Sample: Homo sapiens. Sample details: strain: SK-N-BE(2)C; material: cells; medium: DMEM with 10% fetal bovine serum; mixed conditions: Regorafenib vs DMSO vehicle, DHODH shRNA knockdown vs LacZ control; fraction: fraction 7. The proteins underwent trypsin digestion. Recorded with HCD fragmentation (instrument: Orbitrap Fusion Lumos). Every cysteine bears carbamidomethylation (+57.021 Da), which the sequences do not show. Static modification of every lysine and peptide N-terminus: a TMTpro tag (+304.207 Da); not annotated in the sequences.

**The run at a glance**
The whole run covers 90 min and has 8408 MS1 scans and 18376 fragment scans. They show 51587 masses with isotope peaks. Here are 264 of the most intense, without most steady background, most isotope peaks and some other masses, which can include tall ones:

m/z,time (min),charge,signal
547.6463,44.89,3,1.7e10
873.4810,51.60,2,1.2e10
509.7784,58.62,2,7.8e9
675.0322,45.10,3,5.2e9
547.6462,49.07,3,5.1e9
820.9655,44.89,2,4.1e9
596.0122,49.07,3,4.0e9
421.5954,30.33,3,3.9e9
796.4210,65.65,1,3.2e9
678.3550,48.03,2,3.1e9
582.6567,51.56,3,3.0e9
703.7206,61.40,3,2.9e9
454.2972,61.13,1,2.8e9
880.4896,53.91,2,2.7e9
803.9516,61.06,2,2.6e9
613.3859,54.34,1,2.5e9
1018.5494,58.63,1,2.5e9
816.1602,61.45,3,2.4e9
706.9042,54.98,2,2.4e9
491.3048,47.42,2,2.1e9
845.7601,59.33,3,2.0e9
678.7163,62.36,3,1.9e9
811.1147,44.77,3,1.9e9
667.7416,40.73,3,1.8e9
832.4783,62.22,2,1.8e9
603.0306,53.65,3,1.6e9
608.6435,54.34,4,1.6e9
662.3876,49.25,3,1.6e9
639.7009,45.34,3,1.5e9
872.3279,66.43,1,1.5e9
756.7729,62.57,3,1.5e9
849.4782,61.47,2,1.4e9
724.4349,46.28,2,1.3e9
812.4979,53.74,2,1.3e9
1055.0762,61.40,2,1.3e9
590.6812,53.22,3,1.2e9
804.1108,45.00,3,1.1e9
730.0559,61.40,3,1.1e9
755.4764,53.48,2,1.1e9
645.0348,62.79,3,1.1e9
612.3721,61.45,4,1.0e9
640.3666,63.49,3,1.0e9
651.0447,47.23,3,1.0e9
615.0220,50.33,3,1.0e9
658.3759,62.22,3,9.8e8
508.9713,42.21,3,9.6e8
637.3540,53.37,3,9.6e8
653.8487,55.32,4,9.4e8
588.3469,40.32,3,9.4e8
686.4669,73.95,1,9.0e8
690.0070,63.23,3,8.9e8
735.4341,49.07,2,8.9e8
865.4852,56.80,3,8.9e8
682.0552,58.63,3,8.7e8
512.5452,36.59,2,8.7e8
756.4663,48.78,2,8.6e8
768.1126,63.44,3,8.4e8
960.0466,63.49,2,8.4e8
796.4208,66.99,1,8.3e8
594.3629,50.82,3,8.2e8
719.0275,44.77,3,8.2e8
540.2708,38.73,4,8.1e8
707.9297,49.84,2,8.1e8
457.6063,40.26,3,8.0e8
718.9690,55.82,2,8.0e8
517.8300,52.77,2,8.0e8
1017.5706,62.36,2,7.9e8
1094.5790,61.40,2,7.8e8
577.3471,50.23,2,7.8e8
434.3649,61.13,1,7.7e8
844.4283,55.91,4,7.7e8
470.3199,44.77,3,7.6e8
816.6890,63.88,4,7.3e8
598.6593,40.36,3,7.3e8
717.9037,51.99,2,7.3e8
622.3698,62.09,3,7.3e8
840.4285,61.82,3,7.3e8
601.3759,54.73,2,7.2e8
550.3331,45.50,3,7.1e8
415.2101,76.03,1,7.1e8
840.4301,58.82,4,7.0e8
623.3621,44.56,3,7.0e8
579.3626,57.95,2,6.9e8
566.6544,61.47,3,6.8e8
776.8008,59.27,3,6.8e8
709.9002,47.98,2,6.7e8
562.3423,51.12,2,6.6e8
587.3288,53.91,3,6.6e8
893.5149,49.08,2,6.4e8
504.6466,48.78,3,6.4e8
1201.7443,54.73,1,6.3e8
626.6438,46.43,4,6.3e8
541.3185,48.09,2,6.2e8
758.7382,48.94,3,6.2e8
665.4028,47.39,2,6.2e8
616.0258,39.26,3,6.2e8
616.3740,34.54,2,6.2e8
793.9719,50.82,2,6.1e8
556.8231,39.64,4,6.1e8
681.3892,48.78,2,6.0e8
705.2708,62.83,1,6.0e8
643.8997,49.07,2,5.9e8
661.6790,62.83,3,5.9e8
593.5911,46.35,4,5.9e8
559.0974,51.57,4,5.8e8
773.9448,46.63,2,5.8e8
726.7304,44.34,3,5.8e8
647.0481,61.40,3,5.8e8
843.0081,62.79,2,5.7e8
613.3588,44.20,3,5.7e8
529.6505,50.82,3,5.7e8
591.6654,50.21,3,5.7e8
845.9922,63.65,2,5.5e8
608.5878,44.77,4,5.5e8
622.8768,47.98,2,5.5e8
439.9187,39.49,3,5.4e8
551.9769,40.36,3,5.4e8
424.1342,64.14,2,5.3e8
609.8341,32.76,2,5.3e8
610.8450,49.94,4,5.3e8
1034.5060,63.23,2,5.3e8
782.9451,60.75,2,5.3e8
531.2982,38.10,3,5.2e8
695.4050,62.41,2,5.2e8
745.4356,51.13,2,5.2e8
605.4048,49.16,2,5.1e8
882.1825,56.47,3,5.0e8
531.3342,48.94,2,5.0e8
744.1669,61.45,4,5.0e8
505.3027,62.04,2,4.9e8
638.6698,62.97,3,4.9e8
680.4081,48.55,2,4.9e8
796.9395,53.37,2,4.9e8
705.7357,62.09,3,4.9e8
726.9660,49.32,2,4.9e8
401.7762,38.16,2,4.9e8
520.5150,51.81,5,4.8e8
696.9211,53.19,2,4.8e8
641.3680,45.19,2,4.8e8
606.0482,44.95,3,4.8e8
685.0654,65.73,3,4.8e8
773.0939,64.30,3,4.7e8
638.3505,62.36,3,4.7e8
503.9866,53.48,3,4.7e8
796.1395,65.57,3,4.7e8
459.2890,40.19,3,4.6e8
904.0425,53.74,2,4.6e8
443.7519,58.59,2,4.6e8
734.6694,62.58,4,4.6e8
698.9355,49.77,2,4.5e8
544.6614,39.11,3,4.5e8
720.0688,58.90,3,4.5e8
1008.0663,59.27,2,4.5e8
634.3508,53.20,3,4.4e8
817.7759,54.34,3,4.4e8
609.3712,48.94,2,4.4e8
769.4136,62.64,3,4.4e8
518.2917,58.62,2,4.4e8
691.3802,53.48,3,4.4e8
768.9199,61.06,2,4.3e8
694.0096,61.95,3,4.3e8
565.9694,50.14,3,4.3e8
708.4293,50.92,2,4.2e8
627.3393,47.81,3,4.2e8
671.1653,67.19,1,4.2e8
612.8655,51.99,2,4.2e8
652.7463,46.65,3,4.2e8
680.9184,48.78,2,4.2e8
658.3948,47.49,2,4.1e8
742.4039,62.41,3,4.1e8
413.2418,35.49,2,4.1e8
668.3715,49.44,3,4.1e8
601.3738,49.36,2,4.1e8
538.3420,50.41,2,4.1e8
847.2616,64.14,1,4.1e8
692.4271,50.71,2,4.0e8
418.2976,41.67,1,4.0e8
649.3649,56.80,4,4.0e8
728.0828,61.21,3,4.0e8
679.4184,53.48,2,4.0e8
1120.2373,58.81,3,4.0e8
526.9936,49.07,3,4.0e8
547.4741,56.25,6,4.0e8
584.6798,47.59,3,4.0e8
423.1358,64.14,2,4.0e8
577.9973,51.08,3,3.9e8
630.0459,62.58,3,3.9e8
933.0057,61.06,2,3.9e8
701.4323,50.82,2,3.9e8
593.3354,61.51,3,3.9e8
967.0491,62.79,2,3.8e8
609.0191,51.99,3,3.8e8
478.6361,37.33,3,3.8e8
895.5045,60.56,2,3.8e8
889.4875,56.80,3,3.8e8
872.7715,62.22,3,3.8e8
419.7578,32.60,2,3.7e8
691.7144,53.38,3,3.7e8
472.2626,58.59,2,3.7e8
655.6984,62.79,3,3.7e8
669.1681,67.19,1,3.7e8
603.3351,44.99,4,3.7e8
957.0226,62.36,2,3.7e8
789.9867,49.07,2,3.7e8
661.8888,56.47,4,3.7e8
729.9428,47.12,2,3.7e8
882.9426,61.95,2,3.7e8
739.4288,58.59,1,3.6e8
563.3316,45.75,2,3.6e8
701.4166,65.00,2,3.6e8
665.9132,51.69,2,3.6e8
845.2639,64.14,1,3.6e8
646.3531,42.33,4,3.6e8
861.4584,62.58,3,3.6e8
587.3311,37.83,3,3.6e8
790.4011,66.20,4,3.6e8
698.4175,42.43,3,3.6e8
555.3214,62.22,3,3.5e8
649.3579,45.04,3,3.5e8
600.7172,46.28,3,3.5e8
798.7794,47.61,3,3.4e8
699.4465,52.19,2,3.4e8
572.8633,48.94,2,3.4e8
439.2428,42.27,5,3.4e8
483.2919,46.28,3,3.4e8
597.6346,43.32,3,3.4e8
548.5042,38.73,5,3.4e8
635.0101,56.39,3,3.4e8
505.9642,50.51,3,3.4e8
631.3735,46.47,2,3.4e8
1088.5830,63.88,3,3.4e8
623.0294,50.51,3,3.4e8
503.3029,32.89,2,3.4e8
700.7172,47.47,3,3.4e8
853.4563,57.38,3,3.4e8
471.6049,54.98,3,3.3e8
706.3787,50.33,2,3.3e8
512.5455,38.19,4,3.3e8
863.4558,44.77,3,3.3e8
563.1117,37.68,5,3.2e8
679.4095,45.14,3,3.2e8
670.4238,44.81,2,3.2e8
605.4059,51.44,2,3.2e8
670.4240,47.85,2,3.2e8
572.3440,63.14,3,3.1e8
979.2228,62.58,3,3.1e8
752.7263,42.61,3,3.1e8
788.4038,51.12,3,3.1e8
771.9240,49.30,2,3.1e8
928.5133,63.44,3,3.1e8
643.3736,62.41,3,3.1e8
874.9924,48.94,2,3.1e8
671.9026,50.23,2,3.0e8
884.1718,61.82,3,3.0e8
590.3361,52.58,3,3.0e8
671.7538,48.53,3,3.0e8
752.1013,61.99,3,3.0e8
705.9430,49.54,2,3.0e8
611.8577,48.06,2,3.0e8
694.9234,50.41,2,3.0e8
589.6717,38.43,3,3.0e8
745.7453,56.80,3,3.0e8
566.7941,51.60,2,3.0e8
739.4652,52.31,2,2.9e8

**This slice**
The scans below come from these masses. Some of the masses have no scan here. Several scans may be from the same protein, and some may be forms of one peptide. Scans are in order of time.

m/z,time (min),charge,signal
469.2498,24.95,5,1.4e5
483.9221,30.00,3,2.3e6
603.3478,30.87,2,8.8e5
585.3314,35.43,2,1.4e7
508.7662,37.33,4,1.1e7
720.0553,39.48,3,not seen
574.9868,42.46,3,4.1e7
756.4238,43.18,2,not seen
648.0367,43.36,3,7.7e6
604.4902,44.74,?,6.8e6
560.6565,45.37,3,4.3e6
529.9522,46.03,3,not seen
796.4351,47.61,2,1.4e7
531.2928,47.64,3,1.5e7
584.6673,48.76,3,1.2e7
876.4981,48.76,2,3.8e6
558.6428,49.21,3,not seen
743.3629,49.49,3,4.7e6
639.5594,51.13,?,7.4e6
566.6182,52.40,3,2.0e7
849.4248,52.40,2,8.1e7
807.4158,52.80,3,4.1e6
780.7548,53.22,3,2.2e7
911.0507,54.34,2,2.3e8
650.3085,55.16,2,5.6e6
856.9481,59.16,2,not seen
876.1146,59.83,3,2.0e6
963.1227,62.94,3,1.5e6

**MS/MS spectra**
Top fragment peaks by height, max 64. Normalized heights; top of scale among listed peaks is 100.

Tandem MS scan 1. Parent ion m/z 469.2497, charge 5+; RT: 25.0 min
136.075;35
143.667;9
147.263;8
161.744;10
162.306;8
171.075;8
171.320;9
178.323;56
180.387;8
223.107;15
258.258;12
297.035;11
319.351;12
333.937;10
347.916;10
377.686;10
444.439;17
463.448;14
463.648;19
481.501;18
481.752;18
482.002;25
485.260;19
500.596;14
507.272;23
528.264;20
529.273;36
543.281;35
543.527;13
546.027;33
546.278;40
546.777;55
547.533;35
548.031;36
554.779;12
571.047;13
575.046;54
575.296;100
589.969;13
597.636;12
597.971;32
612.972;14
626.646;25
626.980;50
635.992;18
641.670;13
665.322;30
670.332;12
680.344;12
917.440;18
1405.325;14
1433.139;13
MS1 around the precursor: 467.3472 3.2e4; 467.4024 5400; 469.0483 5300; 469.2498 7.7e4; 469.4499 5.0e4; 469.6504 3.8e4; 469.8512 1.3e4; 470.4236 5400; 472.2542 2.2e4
Peak identities: nothing assigned
Best hit: not identified

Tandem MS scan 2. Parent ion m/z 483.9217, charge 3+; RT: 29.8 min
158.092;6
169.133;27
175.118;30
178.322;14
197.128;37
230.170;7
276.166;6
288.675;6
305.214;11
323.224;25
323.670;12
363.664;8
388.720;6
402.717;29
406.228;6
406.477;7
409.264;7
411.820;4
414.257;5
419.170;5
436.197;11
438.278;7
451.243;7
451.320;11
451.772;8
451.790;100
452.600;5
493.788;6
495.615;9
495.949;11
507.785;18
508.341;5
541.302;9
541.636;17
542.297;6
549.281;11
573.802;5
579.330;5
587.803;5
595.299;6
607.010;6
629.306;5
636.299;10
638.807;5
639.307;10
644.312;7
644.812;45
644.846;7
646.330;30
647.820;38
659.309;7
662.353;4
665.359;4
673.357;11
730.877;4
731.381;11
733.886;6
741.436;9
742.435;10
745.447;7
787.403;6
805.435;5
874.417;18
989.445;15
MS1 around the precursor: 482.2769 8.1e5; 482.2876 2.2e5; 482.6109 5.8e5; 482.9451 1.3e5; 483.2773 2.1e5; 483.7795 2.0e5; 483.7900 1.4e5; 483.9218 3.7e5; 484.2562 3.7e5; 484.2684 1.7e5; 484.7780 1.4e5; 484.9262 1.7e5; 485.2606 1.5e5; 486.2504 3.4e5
Peak identities: y_1 = 175.118, y_2 = 276.166, y_3 = 436.197, y_4 = 549.281, y_5 = 646.330, y_5^2 = 323.670, y_8 = 874.417, y_9 = 989.445, b_2^2 = 288.675, b_5^2 = 402.717, b_6^2 = 451.243, b_7^2 = 507.785, b_8^2 = 587.803, y_1-NH3 = 158.092, y_3-NH3 = 419.170, y_5-NH3 = 629.306, b_4-NH3 = 673.357, b_5-NH3 = 787.403, cleaved tag = 305.214
Best hit: RDGGNPLCTR
Confidence: 0.99

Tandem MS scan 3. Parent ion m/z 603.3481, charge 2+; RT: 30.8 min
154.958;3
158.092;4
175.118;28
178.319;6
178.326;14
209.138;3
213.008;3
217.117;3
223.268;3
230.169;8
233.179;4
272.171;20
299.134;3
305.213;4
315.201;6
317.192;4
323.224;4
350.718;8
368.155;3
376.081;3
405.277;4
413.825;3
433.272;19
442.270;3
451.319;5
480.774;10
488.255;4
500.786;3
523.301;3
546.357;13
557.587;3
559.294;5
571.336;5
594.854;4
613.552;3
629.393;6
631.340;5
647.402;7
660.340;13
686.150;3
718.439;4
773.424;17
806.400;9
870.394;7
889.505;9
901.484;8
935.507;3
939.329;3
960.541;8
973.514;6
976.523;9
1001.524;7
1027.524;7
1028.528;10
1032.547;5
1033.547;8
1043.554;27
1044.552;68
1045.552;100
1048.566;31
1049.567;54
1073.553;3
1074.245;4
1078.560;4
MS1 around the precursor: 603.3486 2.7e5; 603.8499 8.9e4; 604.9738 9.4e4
Peak identities: y_1 = 175.118, y_3 = 317.192, y_5 = 488.255, y_6 = 559.294, y_7 = 660.340, y_8 = 773.424, b_1 = 433.272, b_2 = 546.357, b_3 = 647.402, b_4 = 718.439, b_6 = 889.505, b_7 = 960.541, y_1-NH3 = 158.092, b_3-H2O = 629.393, a_1 = 405.277, cleaved tag = 305.213
Best hit: QITAGNAAR
Confidence: 0.99

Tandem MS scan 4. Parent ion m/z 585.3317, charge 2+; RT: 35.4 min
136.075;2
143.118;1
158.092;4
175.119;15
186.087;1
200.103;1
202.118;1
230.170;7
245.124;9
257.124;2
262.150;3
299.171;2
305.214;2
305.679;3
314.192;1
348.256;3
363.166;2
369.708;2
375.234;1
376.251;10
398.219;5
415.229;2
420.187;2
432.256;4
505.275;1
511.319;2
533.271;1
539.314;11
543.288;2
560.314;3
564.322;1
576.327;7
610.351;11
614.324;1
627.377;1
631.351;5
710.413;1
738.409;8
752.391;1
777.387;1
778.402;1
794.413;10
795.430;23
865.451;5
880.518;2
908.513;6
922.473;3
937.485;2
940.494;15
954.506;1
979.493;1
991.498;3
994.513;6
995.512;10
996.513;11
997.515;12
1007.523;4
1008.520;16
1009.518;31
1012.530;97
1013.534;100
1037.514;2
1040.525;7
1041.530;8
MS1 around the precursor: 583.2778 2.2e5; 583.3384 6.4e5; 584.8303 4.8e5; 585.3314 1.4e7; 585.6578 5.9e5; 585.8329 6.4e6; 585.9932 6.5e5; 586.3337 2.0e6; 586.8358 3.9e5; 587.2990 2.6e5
Peak identities: y_1 = 175.119, y_2 = 262.150, y_3 = 375.234, y_4 = 432.256, y_5 = 560.314, y_6 = 631.351, y_7 = 794.413, b_1 = 376.251, b_2 = 539.314, b_3 = 610.351, b_4 = 738.409, b_5 = 795.430, b_6 = 908.513, y_1-NH3 = 158.092, y_2-NH3 = 245.124, y_4-NH3 = 415.229, y_5-NH3 = 543.288, y_6-NH3 = 614.324, y_7-NH3 = 777.387, b_5-NH3 = 778.402, a_1 = 348.256, a_2 = 511.319, a_4 = 710.413, a_6 = 880.518, parent-H2O^2 = 576.327, int. AQG = 257.124, int. QGI = 299.171, int. YAQ = 363.166, int. YAQG = 420.187, Imm-Y = 136.075, cleaved tag = 305.214
Best hit: AYAQGISR
Confidence: 0.99

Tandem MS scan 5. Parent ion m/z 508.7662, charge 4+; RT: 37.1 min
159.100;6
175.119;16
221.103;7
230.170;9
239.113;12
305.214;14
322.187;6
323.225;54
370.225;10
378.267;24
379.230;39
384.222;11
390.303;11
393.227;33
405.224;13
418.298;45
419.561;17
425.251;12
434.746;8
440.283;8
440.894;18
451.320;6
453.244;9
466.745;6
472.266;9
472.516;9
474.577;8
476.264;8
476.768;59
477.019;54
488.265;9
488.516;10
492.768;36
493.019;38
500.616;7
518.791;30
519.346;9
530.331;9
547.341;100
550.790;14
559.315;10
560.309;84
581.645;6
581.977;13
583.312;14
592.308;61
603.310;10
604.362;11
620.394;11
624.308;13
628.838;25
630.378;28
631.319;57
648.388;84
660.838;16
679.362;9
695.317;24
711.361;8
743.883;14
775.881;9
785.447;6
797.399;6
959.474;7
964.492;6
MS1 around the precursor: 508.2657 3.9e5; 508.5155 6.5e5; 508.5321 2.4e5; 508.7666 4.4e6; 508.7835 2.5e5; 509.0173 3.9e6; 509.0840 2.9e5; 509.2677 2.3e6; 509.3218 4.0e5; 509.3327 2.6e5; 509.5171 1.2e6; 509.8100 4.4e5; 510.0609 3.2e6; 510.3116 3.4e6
Peak identities: y_1 = 451.320, y_6^2 = 550.790, y_7^2 = 624.308, b_2 = 547.341, b_3 = 648.388, b_4 = 785.447, b_4^2 = 393.227, b_5^2 = 466.745, y_7-CH4SO^2 = 592.308, b_3-H2O = 630.378, b_4-H2O^2 = 384.222, a_2 = 519.346, a_3 = 620.394, parent-CH4SO^4 = 492.768, cleaved tag = 305.214, parent-CH4SO^4 M+1 = 493.019
Best hit: ELTHM(ox)EYDLEK
Confidence: 0.85
Alternative assignments: other (prob. 0.15)

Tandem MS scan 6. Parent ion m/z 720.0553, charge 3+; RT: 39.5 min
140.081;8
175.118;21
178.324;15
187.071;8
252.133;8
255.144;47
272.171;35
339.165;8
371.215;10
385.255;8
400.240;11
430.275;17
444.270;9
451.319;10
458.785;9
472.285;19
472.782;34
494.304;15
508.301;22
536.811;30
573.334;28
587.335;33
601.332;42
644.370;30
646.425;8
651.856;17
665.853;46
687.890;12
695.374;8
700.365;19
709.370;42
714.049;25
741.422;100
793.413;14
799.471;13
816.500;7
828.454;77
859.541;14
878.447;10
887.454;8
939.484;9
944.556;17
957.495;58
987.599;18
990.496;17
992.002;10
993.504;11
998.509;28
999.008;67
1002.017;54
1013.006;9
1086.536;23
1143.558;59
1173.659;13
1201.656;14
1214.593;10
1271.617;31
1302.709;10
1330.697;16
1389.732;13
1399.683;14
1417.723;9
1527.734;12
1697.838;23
Peak identities: y_1 = 175.118, y_2 = 272.171, y_3 = 385.255, y_4 = 472.285, y_5 = 573.334, y_6 = 644.370, y_7 = 741.422, y_7^2 = 371.215, y_8 = 828.454, y_9 = 957.495, y_10 = 1086.536, y_11 = 1143.558, y_12 = 1214.593, y_13 = 1271.617, y_15 = 1399.683, y_17 = 1527.734, y_19 = 1697.838, b_6 = 816.500, b_7^2 = 444.270, b_8 = 944.556, b_8^2 = 472.782, b_9^2 = 508.301, b_10^2 = 536.811, b_11 = 1201.656, b_11^2 = 601.332, b_12 = 1330.697, b_12^2 = 665.853, b_13 = 1417.723, b_13^2 = 709.370, b_15^2 = 793.413, b_17^2 = 887.454, y_2-NH3 = 255.144, y_9-H2O = 939.484, b_6-NH3 = 799.471, b_6-NH3^2 = 400.240, b_13-H2O^2 = 700.365, b_17-H2O^2 = 878.447, a_11 = 1173.659, a_12 = 1302.709, a_13 = 1389.732, parent-H2O^3 = 714.049, int. GE = 187.071
Best hit: RGLGAGAGAGEESPATSLPR
Confidence: 0.99

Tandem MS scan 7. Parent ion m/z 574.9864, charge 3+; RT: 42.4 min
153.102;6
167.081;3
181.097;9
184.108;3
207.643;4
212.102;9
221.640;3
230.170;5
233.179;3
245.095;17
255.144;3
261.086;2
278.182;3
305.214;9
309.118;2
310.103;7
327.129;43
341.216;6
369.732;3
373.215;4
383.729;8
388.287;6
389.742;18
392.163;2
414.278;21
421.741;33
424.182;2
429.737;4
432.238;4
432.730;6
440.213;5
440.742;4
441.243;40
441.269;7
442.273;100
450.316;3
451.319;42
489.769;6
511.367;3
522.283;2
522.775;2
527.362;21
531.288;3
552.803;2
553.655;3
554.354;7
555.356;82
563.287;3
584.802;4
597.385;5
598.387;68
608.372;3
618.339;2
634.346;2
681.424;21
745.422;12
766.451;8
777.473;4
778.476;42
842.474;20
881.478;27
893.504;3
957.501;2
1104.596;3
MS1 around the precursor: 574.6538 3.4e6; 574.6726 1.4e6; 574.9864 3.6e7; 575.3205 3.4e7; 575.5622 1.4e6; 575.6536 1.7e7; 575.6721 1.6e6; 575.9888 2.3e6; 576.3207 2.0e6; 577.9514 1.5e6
Peak identities: y_1 = 451.319, y_2 = 598.387, y_3 = 745.422, y_3^2 = 373.215, y_4 = 842.474, y_4^2 = 421.741, y_5 = 957.501, y_7^2 = 584.802, b_1 = 442.273, b_1^2 = 221.640, b_2 = 555.356, b_2^2 = 278.182, b_4 = 766.451, b_4^2 = 383.729, b_5 = 881.478, b_5^2 = 441.243, b_6^2 = 489.769, b_7^2 = 563.287, y_3-CH4SO = 681.424, y_3-CH4SO^2 = 341.216, y_4-CH4SO = 778.476, y_4-CH4SO^2 = 389.742, y_5-CH4SO = 893.504, y_7-CH4SO = 1104.596, y_7-CH4SO^2 = 552.803, b_5-H2O^2 = 432.238, b_5-NH3^2 = 432.730, a_1 = 414.278, a_2 = 527.362, parent-CH4SO^3 = 553.655, int. PN-CO = 184.108, int. PN = 212.102, int. PM(ox) = 245.095, int. PND = 327.129, int. PM(ox)F = 392.163, int. PNDP = 424.182, int. LPND = 440.213, cleaved tag = 305.214
Best hit: HLPNDPM(ox)FK
Confidence: 0.99

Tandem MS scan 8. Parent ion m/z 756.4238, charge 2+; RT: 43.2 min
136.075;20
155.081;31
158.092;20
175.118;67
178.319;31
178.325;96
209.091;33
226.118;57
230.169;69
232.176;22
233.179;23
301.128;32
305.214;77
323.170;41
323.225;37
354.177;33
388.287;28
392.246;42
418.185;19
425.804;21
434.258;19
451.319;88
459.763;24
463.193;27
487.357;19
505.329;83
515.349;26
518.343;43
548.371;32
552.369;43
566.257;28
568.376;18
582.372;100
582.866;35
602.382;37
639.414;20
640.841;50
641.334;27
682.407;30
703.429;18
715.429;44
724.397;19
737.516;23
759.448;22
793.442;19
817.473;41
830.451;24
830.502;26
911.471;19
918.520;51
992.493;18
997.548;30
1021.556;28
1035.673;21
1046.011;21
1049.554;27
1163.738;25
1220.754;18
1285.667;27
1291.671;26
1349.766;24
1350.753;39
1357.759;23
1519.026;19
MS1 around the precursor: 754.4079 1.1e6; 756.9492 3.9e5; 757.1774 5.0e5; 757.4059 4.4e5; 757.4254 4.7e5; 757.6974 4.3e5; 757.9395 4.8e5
Peak identities: nothing assigned
Best hit: unknown

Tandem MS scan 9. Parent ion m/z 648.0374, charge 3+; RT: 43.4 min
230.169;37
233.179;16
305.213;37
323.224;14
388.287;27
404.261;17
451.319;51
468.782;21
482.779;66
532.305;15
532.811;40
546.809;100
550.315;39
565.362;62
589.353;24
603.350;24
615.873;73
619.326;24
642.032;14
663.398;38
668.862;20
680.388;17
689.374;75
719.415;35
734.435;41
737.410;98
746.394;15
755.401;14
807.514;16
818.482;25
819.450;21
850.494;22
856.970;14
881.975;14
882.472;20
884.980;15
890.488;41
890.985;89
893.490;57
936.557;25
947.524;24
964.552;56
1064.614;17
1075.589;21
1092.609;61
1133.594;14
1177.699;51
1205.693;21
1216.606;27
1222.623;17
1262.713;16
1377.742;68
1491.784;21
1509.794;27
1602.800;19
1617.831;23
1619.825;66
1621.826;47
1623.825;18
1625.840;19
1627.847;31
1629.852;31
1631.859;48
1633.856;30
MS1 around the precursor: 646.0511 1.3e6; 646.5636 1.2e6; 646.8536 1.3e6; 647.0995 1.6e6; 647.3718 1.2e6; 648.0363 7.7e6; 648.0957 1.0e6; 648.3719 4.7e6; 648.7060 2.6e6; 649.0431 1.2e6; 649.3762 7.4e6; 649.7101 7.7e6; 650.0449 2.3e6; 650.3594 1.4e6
Peak identities: y_1 = 451.319, y_2 = 565.362, y_3 = 680.388, y_4 = 737.410, y_5 = 850.494, b_5 = 964.552, b_5^2 = 482.779, b_6 = 1092.609, b_6^2 = 546.809, b_7 = 1205.693, b_7^2 = 603.350, b_8 = 1262.713, b_9 = 1377.742, b_9^2 = 689.374, b_10 = 1491.784, b_10^2 = 746.394, b_3-NH3 = 719.415, b_4-NH3 = 818.482, b_5-NH3 = 947.524, b_6-NH3 = 1075.589, a_5 = 936.557, a_6 = 1064.614, a_7 = 1177.699, parent-H2O^3 = 642.032, cleaved tag = 305.213
Best hit: RFQVEQIGDNK
Confidence: 0.99

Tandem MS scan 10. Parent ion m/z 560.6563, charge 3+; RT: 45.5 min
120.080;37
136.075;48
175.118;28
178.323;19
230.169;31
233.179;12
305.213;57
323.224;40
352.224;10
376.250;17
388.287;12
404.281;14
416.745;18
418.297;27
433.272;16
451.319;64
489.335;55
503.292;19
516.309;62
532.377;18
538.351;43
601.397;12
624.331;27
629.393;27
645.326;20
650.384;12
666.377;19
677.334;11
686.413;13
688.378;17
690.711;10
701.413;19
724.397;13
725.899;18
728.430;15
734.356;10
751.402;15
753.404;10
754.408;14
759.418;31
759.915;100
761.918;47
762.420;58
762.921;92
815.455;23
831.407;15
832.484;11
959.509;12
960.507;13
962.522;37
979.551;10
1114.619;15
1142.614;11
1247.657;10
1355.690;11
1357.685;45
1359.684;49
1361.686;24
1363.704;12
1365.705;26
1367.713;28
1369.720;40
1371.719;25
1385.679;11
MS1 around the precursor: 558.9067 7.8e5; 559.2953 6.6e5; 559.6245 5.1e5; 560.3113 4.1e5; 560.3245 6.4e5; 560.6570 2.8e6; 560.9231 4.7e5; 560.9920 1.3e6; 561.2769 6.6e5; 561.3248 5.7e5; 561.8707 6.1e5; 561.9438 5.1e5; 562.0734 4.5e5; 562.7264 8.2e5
Peak identities: y_1 = 451.319, y_2 = 538.351, y_3 = 701.413, b_3^2 = 352.224, b_4 = 832.484, b_4^2 = 416.745, b_5 = 979.551, b_6 = 1142.614, y_5-H2O = 959.509, b_3-NH3 = 686.413, b_4-NH3 = 815.455, b_5-NH3 = 962.522, a_6 = 1114.619, Imm-F = 120.080, Imm-Y = 136.075, cleaved tag = 305.213, y_5-H2O M+1 = 960.507
Best hit: RLEEFYSK
Confidence: 0.99

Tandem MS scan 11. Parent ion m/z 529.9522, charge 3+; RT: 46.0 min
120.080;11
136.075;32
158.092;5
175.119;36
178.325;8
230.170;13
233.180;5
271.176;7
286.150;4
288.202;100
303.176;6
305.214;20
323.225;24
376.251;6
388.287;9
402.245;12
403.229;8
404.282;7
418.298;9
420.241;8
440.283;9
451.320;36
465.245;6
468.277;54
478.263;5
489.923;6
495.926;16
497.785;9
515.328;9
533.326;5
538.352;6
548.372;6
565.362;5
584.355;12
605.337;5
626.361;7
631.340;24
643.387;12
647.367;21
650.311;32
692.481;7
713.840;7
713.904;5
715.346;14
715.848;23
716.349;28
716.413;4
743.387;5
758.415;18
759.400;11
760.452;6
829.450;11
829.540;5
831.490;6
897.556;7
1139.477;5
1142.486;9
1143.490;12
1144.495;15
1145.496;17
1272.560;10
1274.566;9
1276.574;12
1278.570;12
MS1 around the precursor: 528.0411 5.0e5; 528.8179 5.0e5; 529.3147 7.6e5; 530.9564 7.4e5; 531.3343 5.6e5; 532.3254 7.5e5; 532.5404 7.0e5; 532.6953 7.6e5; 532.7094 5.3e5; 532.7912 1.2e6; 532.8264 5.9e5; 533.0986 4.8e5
Peak identities: y_1 = 175.119, y_2 = 303.176, y_3 = 402.245, y_4 = 515.328, y_5 = 643.387, y_6 = 758.415, y_7 = 829.450, b_1 = 468.277, b_2 = 631.340, b_3 = 759.400, y_1-NH3 = 158.092, y_2-NH3 = 286.150, y_5-NH3 = 626.361, a_1 = 440.283, Imm-Y = 136.075, cleaved tag = 305.214
Best hit: YYQADQLVQR
Confidence: 0.99

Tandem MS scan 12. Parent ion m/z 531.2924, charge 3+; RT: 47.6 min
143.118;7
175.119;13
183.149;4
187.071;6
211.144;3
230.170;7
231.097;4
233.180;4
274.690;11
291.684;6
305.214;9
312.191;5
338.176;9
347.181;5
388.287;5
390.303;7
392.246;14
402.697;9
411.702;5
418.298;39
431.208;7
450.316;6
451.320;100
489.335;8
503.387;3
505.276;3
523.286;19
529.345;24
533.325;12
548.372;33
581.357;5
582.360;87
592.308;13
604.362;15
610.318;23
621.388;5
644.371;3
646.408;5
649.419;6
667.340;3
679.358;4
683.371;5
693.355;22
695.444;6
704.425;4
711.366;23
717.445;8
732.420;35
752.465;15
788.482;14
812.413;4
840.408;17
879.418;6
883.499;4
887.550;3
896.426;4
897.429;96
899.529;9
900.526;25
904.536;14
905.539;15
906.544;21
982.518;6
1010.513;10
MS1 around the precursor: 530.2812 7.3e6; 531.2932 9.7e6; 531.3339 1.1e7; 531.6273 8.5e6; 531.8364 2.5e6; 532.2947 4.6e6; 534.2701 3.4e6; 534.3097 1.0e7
Peak identities: y_1 = 451.320, y_2 = 582.360, y_2^2 = 291.684, y_3 = 695.444, y_4 = 752.465, b_1 = 392.246, b_2 = 523.286, b_3 = 610.318, b_4 = 711.366, b_5 = 840.408, b_6 = 897.429, b_7 = 1010.513, b_2-H2O = 505.276, b_3-H2O = 592.308, b_4-H2O = 693.355, b_6-H2O = 879.418, a_4 = 683.371, a_5 = 812.413, a_7 = 982.518, int. EG = 187.071, int. TE = 231.097, cleaved tag = 305.214
Best hit: SMSTEGLMK
Confidence: 0.99

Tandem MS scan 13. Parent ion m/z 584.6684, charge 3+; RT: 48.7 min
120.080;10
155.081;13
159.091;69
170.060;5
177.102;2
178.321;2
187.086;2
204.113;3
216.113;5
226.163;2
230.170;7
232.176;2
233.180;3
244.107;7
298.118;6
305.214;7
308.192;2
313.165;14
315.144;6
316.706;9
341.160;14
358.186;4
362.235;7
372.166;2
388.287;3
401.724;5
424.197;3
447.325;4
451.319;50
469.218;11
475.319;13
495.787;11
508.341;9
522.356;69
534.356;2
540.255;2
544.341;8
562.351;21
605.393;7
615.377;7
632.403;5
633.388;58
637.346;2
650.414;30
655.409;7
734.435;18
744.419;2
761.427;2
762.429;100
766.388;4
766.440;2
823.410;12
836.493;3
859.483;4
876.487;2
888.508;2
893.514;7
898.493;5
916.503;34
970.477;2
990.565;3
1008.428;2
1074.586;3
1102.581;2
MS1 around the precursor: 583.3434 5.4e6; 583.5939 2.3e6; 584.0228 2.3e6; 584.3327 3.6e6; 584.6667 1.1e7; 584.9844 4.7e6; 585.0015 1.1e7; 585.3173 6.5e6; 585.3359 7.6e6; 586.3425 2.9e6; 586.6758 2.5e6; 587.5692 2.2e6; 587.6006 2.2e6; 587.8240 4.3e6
Peak identities: y_1 = 451.319, y_1^2 = 226.163, y_2 = 522.356, y_3 = 650.414, y_4 = 836.493, y_5 = 893.514, y_6 = 990.565, y_6^2 = 495.787, b_1 = 362.235, b_2 = 475.319, b_3 = 562.351, b_4 = 633.388, b_5 = 762.429, b_6 = 859.483, b_7 = 916.503, b_8 = 1102.581, y_3-H2O = 632.403, y_5-NH3 = 876.487, b_3-H2O = 544.341, b_4-H2O = 615.377, b_5-H2O = 744.419, b_7-H2O = 898.493, a_2 = 447.325, a_3 = 534.356, a_4 = 605.393, a_5 = 734.435, a_7 = 888.508, a_8 = 1074.586, int. PG = 155.081, int. GW-CO = 216.113, int. GW = 244.107, int. WQ = 315.144, int. PGW = 341.160, int. GWQ = 372.166, int. PGWQ = 469.218, int. PGWQA = 540.255, Imm-W = 159.091, cleaved tag = 305.214
Best hit: GLSAEPGWQAK
Confidence: 0.99

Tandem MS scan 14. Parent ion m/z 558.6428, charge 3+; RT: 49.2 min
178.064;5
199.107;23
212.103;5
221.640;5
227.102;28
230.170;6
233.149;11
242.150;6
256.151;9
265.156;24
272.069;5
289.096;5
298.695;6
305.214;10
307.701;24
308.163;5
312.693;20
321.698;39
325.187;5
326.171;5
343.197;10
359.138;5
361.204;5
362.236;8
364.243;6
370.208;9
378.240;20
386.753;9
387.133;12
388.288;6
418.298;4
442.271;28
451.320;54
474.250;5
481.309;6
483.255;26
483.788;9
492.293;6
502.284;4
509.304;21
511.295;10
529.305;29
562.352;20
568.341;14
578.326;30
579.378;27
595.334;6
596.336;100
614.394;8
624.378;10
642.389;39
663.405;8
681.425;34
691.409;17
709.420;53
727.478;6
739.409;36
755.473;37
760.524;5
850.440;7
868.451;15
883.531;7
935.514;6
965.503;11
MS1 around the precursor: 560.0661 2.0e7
Peak identities: y_1 = 451.320, y_2 = 579.378, y_3 = 739.409, y_3^2 = 370.208, y_4 = 868.451, y_5 = 965.503, y_5^2 = 483.255, b_1 = 362.236, b_2 = 509.304, b_3 = 596.336, b_4 = 709.420, b_6 = 935.514, y_2-NH3 = 562.352, y_4-H2O = 850.440, y_5-H2O^2 = 474.250, b_3-H2O = 578.326, b_4-H2O = 691.409, a_2 = 481.309, a_3 = 568.341, a_4 = 681.425, int. PE-CO = 199.107, int. PE = 227.102, int. CQ = 289.096, int. PEC = 387.133, cleaved tag = 305.214
Best hit: GFSIPECQK
Confidence: 0.99

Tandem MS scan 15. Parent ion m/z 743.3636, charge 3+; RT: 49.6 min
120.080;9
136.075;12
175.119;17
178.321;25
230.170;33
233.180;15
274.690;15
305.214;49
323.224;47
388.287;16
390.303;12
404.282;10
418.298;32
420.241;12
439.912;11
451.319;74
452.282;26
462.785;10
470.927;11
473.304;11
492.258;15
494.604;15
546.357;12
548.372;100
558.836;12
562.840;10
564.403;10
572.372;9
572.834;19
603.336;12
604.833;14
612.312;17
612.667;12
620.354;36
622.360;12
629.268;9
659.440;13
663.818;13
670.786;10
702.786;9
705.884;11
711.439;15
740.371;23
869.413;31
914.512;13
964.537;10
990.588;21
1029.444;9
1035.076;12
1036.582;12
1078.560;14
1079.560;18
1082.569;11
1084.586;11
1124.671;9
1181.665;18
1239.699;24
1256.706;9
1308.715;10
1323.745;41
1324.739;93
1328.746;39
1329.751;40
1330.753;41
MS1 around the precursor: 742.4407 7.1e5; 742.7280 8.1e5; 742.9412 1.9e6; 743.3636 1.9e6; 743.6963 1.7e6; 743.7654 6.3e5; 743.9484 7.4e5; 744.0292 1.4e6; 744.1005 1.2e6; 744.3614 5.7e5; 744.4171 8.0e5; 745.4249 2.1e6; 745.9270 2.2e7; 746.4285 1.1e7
Peak identities: y_1 = 451.319, y_2 = 548.372, y_2^2 = 274.690, y_3 = 711.439, b_1 = 452.282, b_2 = 612.312, b_3 = 740.371, b_4 = 869.413, b_5 = 1029.444, Imm-F = 120.080, Imm-Y = 136.075, cleaved tag = 305.214
Best hit: FCQECNNM(ox)LYPK
Confidence: 0.99

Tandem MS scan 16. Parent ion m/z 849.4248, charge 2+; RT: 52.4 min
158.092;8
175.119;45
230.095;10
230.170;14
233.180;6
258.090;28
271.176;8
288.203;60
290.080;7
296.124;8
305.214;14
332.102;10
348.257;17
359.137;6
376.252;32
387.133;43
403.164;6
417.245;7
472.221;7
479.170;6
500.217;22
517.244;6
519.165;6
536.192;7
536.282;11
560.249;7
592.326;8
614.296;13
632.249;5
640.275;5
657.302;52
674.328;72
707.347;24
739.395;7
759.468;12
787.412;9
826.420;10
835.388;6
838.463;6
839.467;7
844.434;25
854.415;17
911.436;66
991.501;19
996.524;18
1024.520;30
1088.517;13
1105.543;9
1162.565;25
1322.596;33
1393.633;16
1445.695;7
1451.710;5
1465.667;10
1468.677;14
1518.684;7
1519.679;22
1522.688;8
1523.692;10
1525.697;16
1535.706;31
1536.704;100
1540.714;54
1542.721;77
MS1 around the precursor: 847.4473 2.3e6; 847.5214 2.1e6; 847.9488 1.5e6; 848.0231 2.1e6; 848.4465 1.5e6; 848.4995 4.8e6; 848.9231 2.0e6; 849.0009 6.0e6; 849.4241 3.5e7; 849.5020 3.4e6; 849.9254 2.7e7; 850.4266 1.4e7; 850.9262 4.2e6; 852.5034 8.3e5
Peak identities: y_1 = 175.119, y_2 = 288.203, y_3 = 417.245, y_5 = 674.328, y_6 = 787.412, y_7 = 844.434, y_8 = 991.501, y_9 = 1105.543, y_10 = 1162.565, y_11 = 1322.596, b_1 = 376.252, b_2 = 536.282, b_4 = 707.347, b_5 = 854.415, b_6 = 911.436, b_7 = 1024.520, y_1-NH3 = 158.092, y_2-NH3 = 271.176, y_4-NH3 = 560.249, y_5-NH3 = 657.302, y_7-H2O = 826.420, y_9-NH3 = 1088.517, a_1 = 348.257, a_7 = 996.524, int. PC-CO = 230.095, int. PC = 258.090, int. CE = 290.080, int. CGN = 332.102, int. PCE = 387.133, int. CEL = 403.164, int. CGNF = 479.170, int. IPCE = 500.217, cleaved tag = 305.214
Best hit: ACGNFGIPCELR
Confidence: 0.99

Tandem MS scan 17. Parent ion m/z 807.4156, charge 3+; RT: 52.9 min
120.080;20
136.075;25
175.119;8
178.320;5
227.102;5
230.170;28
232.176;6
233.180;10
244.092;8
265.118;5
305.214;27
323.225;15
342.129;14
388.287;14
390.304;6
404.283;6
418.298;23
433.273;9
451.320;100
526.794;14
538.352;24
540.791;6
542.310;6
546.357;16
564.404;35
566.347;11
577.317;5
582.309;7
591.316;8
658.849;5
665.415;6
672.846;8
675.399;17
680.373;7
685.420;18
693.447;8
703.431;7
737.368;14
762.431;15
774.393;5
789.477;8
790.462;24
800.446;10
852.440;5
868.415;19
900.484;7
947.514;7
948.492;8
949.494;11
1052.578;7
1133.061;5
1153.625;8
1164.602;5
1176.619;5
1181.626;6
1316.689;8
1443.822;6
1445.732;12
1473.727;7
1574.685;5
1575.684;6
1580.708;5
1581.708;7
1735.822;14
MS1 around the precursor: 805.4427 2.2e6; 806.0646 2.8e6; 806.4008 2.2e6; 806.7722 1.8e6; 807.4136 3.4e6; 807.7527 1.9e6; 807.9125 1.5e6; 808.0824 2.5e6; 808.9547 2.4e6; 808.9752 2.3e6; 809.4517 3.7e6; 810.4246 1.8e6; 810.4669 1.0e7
Peak identities: y_1 = 451.320, y_2 = 538.352, y_3 = 685.420, y_4 = 800.446, y_5 = 947.514, b_1 = 404.283, b_6^2 = 540.791, b_7 = 1181.626, b_7^2 = 591.316, b_8^2 = 672.846, b_9 = 1473.727, b_9^2 = 737.368, b_11 = 1735.822, b_11^2 = 868.415, b_5-NH3 = 900.484, b_7-NH3 = 1164.602, b_7-H2O^2 = 582.309, a_7 = 1153.625, a_9 = 1445.732, Imm-F = 120.080, Imm-Y = 136.075, cleaved tag = 305.214
Best hit: VRENNYTYEFDFSK
Confidence: 0.99

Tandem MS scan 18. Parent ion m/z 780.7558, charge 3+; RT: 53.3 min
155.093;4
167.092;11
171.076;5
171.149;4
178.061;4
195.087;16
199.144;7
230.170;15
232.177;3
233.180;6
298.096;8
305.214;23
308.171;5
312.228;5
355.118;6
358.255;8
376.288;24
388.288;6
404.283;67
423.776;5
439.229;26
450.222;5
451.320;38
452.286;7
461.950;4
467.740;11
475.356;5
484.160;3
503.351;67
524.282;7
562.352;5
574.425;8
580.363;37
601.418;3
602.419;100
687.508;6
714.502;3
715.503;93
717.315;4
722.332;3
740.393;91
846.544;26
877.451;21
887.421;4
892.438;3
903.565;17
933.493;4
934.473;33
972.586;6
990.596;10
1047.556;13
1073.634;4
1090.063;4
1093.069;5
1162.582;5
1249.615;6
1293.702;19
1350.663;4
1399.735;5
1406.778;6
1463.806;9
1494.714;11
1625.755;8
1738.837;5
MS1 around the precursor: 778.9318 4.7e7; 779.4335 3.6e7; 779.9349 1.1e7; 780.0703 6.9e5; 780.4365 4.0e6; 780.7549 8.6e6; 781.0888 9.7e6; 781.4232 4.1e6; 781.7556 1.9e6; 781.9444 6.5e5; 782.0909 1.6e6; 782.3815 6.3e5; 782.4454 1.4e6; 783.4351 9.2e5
Peak identities: y_1 = 451.320, y_2 = 580.363, y_3 = 740.393, y_4 = 877.451, y_4^2 = 439.229, y_5 = 934.473, y_5^2 = 467.740, y_6 = 1047.556, y_6^2 = 524.282, y_7 = 1162.582, y_8 = 1249.615, y_9 = 1350.663, y_11 = 1494.714, y_12 = 1625.755, y_13 = 1738.837, b_1 = 404.283, b_2 = 503.351, b_3 = 602.419, b_4 = 715.503, b_5 = 846.544, b_6 = 903.565, b_7 = 990.596, b_10 = 1293.702, b_11 = 1406.778, b_12 = 1463.806, y_2-H2O = 562.352, b_7-H2O = 972.586, b_8-H2O = 1073.634, a_1 = 376.288, a_2 = 475.356, a_3 = 574.425, a_4 = 687.508, int. GH-CO = 167.092, int. VV-CO = 171.149, int. GH = 195.087, int. VV = 199.144, int. HC = 298.096, int. LGH = 308.171, int. VVL = 312.228, int. GHC = 355.118, int. GHCE = 484.160, cleaved tag = 305.214
Best hit: VVVLMGSTSDLGHCEK
Confidence: 0.99

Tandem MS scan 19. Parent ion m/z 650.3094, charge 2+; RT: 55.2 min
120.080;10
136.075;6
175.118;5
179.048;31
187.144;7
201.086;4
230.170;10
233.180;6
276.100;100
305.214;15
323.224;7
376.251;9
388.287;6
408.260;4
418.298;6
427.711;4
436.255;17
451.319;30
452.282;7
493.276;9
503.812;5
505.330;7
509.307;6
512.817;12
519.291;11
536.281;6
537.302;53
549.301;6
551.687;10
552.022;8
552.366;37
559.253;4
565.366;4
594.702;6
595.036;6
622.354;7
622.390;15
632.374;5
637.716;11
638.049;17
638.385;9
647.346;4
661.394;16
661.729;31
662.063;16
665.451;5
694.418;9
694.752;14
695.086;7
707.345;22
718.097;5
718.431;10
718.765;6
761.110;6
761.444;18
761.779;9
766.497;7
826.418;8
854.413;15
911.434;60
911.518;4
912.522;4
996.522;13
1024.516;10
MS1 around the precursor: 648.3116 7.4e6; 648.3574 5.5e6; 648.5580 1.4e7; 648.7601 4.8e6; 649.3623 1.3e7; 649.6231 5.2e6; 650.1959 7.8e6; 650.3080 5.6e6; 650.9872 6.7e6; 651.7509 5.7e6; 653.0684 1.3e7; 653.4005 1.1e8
Compared with scan 16, the neutral mass is about 398.23 Da lighter. Shared peaks include scan 16's b_1, b_2, b_4, b_5, b_6 and b_7. Moved by the same mass: that scan's y_5 to 276.100 (y_2 here).
Peak identities: y_1 = 179.048, y_2 = 276.100, b_1 = 376.251, b_2 = 536.281, b_4 = 707.345, b_5 = 854.413, b_6 = 911.434, b_7 = 1024.516, a_5 = 826.418, a_7 = 996.522, Imm-F = 120.080, cleaved tag = 305.214
Best hit: ACGNFGIPC
Confidence: 0.99

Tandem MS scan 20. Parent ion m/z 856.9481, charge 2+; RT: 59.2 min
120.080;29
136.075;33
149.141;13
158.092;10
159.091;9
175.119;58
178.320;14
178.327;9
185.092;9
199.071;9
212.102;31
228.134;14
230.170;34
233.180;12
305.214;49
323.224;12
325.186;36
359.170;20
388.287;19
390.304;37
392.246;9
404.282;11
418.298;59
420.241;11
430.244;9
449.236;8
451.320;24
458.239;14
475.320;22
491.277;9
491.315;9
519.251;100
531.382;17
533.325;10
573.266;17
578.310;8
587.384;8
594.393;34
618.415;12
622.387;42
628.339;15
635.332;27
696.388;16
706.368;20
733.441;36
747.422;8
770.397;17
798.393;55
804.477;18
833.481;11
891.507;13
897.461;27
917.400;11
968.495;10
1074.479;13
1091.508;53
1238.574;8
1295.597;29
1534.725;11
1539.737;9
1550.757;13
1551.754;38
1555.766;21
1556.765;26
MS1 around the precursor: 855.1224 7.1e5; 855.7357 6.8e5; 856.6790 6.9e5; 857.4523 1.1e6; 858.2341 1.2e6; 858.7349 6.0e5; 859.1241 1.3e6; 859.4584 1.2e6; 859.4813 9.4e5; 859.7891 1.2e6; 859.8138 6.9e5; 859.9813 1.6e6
Peak identities: y_1 = 175.119, y_4 = 519.251, y_10 = 1091.508, y_11 = 1238.574, y_12 = 1295.597, b_1 = 418.298, b_2 = 475.320, b_3 = 622.387, b_6 = 833.481, y_1-NH3 = 158.092, y_10-NH3 = 1074.479, a_1 = 390.304, a_3 = 594.393, int. PGG = 212.102, int. GFPG = 359.170, int. PGGFV = 458.239, int. PGGFVD = 573.266, Imm-F = 120.080, cleaved tag = 305.214
Best hit: LGFPGGFVDTQDR
Confidence: 0.99

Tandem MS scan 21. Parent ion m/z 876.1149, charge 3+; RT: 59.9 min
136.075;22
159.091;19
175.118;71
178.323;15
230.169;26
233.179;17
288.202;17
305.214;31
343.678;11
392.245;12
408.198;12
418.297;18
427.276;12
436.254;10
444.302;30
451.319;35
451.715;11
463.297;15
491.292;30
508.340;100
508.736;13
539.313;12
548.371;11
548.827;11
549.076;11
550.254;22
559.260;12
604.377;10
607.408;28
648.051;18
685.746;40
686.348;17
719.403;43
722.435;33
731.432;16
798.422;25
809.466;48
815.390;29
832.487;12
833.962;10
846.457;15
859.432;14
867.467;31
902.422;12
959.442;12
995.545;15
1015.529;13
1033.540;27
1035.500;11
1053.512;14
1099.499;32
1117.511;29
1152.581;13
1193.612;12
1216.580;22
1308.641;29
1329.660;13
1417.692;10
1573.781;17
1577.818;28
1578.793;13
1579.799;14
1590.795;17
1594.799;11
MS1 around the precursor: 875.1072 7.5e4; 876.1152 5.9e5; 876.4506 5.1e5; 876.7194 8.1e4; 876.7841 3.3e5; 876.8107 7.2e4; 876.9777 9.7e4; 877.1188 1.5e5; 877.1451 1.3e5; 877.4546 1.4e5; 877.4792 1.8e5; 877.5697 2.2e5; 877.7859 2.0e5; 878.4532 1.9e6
Peak identities: y_1 = 451.319, y_2 = 508.340, y_3 = 607.408, y_4 = 722.435, y_5 = 809.466, y_6 = 995.545, b_1 = 392.245, b_2 = 539.313, b_3 = 686.348, b_4 = 815.390, b_5 = 902.422, b_6 = 959.442, b_8 = 1117.511, b_9 = 1216.580, b_10 = 1329.660, y_8-NH3 = 1193.612, y_17-H2O^2 = 1035.500, b_8-CH4SO = 1053.512, b_8-H2O = 1099.499, b_9-CH4SO = 1152.581, Imm-W = 159.091, cleaved tag = 305.214
Best hit: SFM(ox)ESGGTVLSTNWSDVGK
Confidence: 0.99

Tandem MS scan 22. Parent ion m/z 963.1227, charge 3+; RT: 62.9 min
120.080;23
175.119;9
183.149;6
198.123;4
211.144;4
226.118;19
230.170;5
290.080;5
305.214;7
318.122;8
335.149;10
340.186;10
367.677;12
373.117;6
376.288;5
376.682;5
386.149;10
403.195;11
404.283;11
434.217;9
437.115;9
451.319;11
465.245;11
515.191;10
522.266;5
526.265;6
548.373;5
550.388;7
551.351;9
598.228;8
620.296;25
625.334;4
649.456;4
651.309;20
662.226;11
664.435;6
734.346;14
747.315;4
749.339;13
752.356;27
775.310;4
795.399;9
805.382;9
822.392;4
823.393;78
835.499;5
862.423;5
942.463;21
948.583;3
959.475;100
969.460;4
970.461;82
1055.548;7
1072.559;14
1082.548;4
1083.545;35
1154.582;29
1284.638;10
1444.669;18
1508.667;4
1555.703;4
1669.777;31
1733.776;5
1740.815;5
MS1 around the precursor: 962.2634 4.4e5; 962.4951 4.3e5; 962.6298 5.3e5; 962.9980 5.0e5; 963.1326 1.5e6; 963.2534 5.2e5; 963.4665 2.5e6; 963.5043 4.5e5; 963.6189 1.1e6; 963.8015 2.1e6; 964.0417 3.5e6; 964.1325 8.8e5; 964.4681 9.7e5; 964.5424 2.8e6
Peak identities: y_1 = 175.119, y_2 = 335.149, y_3 = 434.217, y_4 = 620.296, y_5 = 749.339, y_6 = 862.423, y_7 = 959.475, y_8 = 1072.559, y_11 = 1508.667, y_13 = 1733.776, b_1 = 465.245, b_2 = 522.266, b_3 = 651.309, b_4 = 752.356, b_5 = 823.393, b_6 = 970.461, b_7 = 1083.545, b_8 = 1154.582, y_2-NH3 = 318.122, y_10-CH4SO = 1284.638, y_11-CH4SO = 1444.669, y_13-CH4SO = 1669.777, y_14-CH4SO = 1740.815, b_4-H2O = 734.346, b_5-H2O = 805.382, a_5 = 795.399, a_6 = 942.463, a_7 = 1055.548, int. IP-CO = 183.149, int. PQ-CO = 198.123, int. IP = 211.144, int. PQ = 226.118, int. CE = 290.080, int. PIE = 340.186, int. PQC = 386.149, int. CEM(ox) = 437.115, int. PQCE = 515.191, int. PIEW = 526.265, int. PIEWV = 625.334, int. PQCEM(ox) = 662.226, int. PQCEM(ox)I = 775.310, Imm-F = 120.080, cleaved tag = 305.214
Best hit: CGETAFIAPQCEM(ox)IPIEWVCR
Confidence: 0.99

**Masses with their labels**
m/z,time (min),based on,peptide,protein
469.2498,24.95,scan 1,not assigned,-
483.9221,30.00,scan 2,RDGGNPLCTR,VPS11
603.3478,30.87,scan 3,QITAGNAAR,PAICS
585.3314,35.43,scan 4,AYAQGISR,CS
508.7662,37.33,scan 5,ELTHM(ox)EYDLEK,DST
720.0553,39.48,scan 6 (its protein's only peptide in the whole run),RGLGAGAGAGEESPATSLPR,PGRMC2 (rests on one peptide)
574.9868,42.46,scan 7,HLPNDPM(ox)FK,CS
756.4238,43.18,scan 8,not assigned,-
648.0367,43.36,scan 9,RFQVEQIGDNK,DST
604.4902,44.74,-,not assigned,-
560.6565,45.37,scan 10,RLEEFYSK,DST
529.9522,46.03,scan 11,YYQADQLVQR,DST
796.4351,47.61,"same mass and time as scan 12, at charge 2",SMSTEGLMK,CS
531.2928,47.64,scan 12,SMSTEGLMK,CS
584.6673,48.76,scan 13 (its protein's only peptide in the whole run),GLSAEPGWQAK,CHGA (rests on one peptide)
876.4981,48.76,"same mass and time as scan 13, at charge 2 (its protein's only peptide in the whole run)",GLSAEPGWQAK,CHGA (rests on one peptide)
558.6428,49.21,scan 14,GFSIPECQK,CS
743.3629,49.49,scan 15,FCQECNNM(ox)LYPK,POLR2I
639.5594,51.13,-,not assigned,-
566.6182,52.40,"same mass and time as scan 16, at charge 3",ACGNFGIPCELR,PAICS
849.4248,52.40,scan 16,ACGNFGIPCELR,PAICS
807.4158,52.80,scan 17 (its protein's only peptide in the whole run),VRENNYTYEFDFSK,TRMT5 (rests on one peptide)
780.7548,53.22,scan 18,VVVLMGSTSDLGHCEK,PAICS
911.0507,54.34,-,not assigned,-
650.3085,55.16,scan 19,ACGNFGIPC,PAICS
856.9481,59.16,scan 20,LGFPGGFVDTQDR,NUDT16
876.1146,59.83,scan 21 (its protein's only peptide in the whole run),SFM(ox)ESGGTVLSTNWSDVGK,SUGT1 (rests on one peptide)
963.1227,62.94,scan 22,CGETAFIAPQCEM(ox)IPIEWVCR,PAICS

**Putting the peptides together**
- Scans 3, 16, 18, 19 and 22: 5 peptides of Bifunctional phosphoribosylaminoimidazole carboxylase/phosphoribosylaminoimidazole succinocarboxamide synthetase (PAICS, P22234). These scans cover residues 38-46, 81-101, 268-283 and 287-298 of its 425 residues.
- Scans 4, 7, 12 and 14: 4 peptides of Citrate synthase, mitochondrial (CS, O75390). These scans cover residues 95-103, 184-191, 367-375 and 451-459 of its 466 residues.
- Scans 5, 9, 10 and 11: 4 peptides of Dystonin (DST, Q03001). These scans cover residues 456-465, 3256-3266, 5282-5289 and 7294-7304 of its 7570 residues.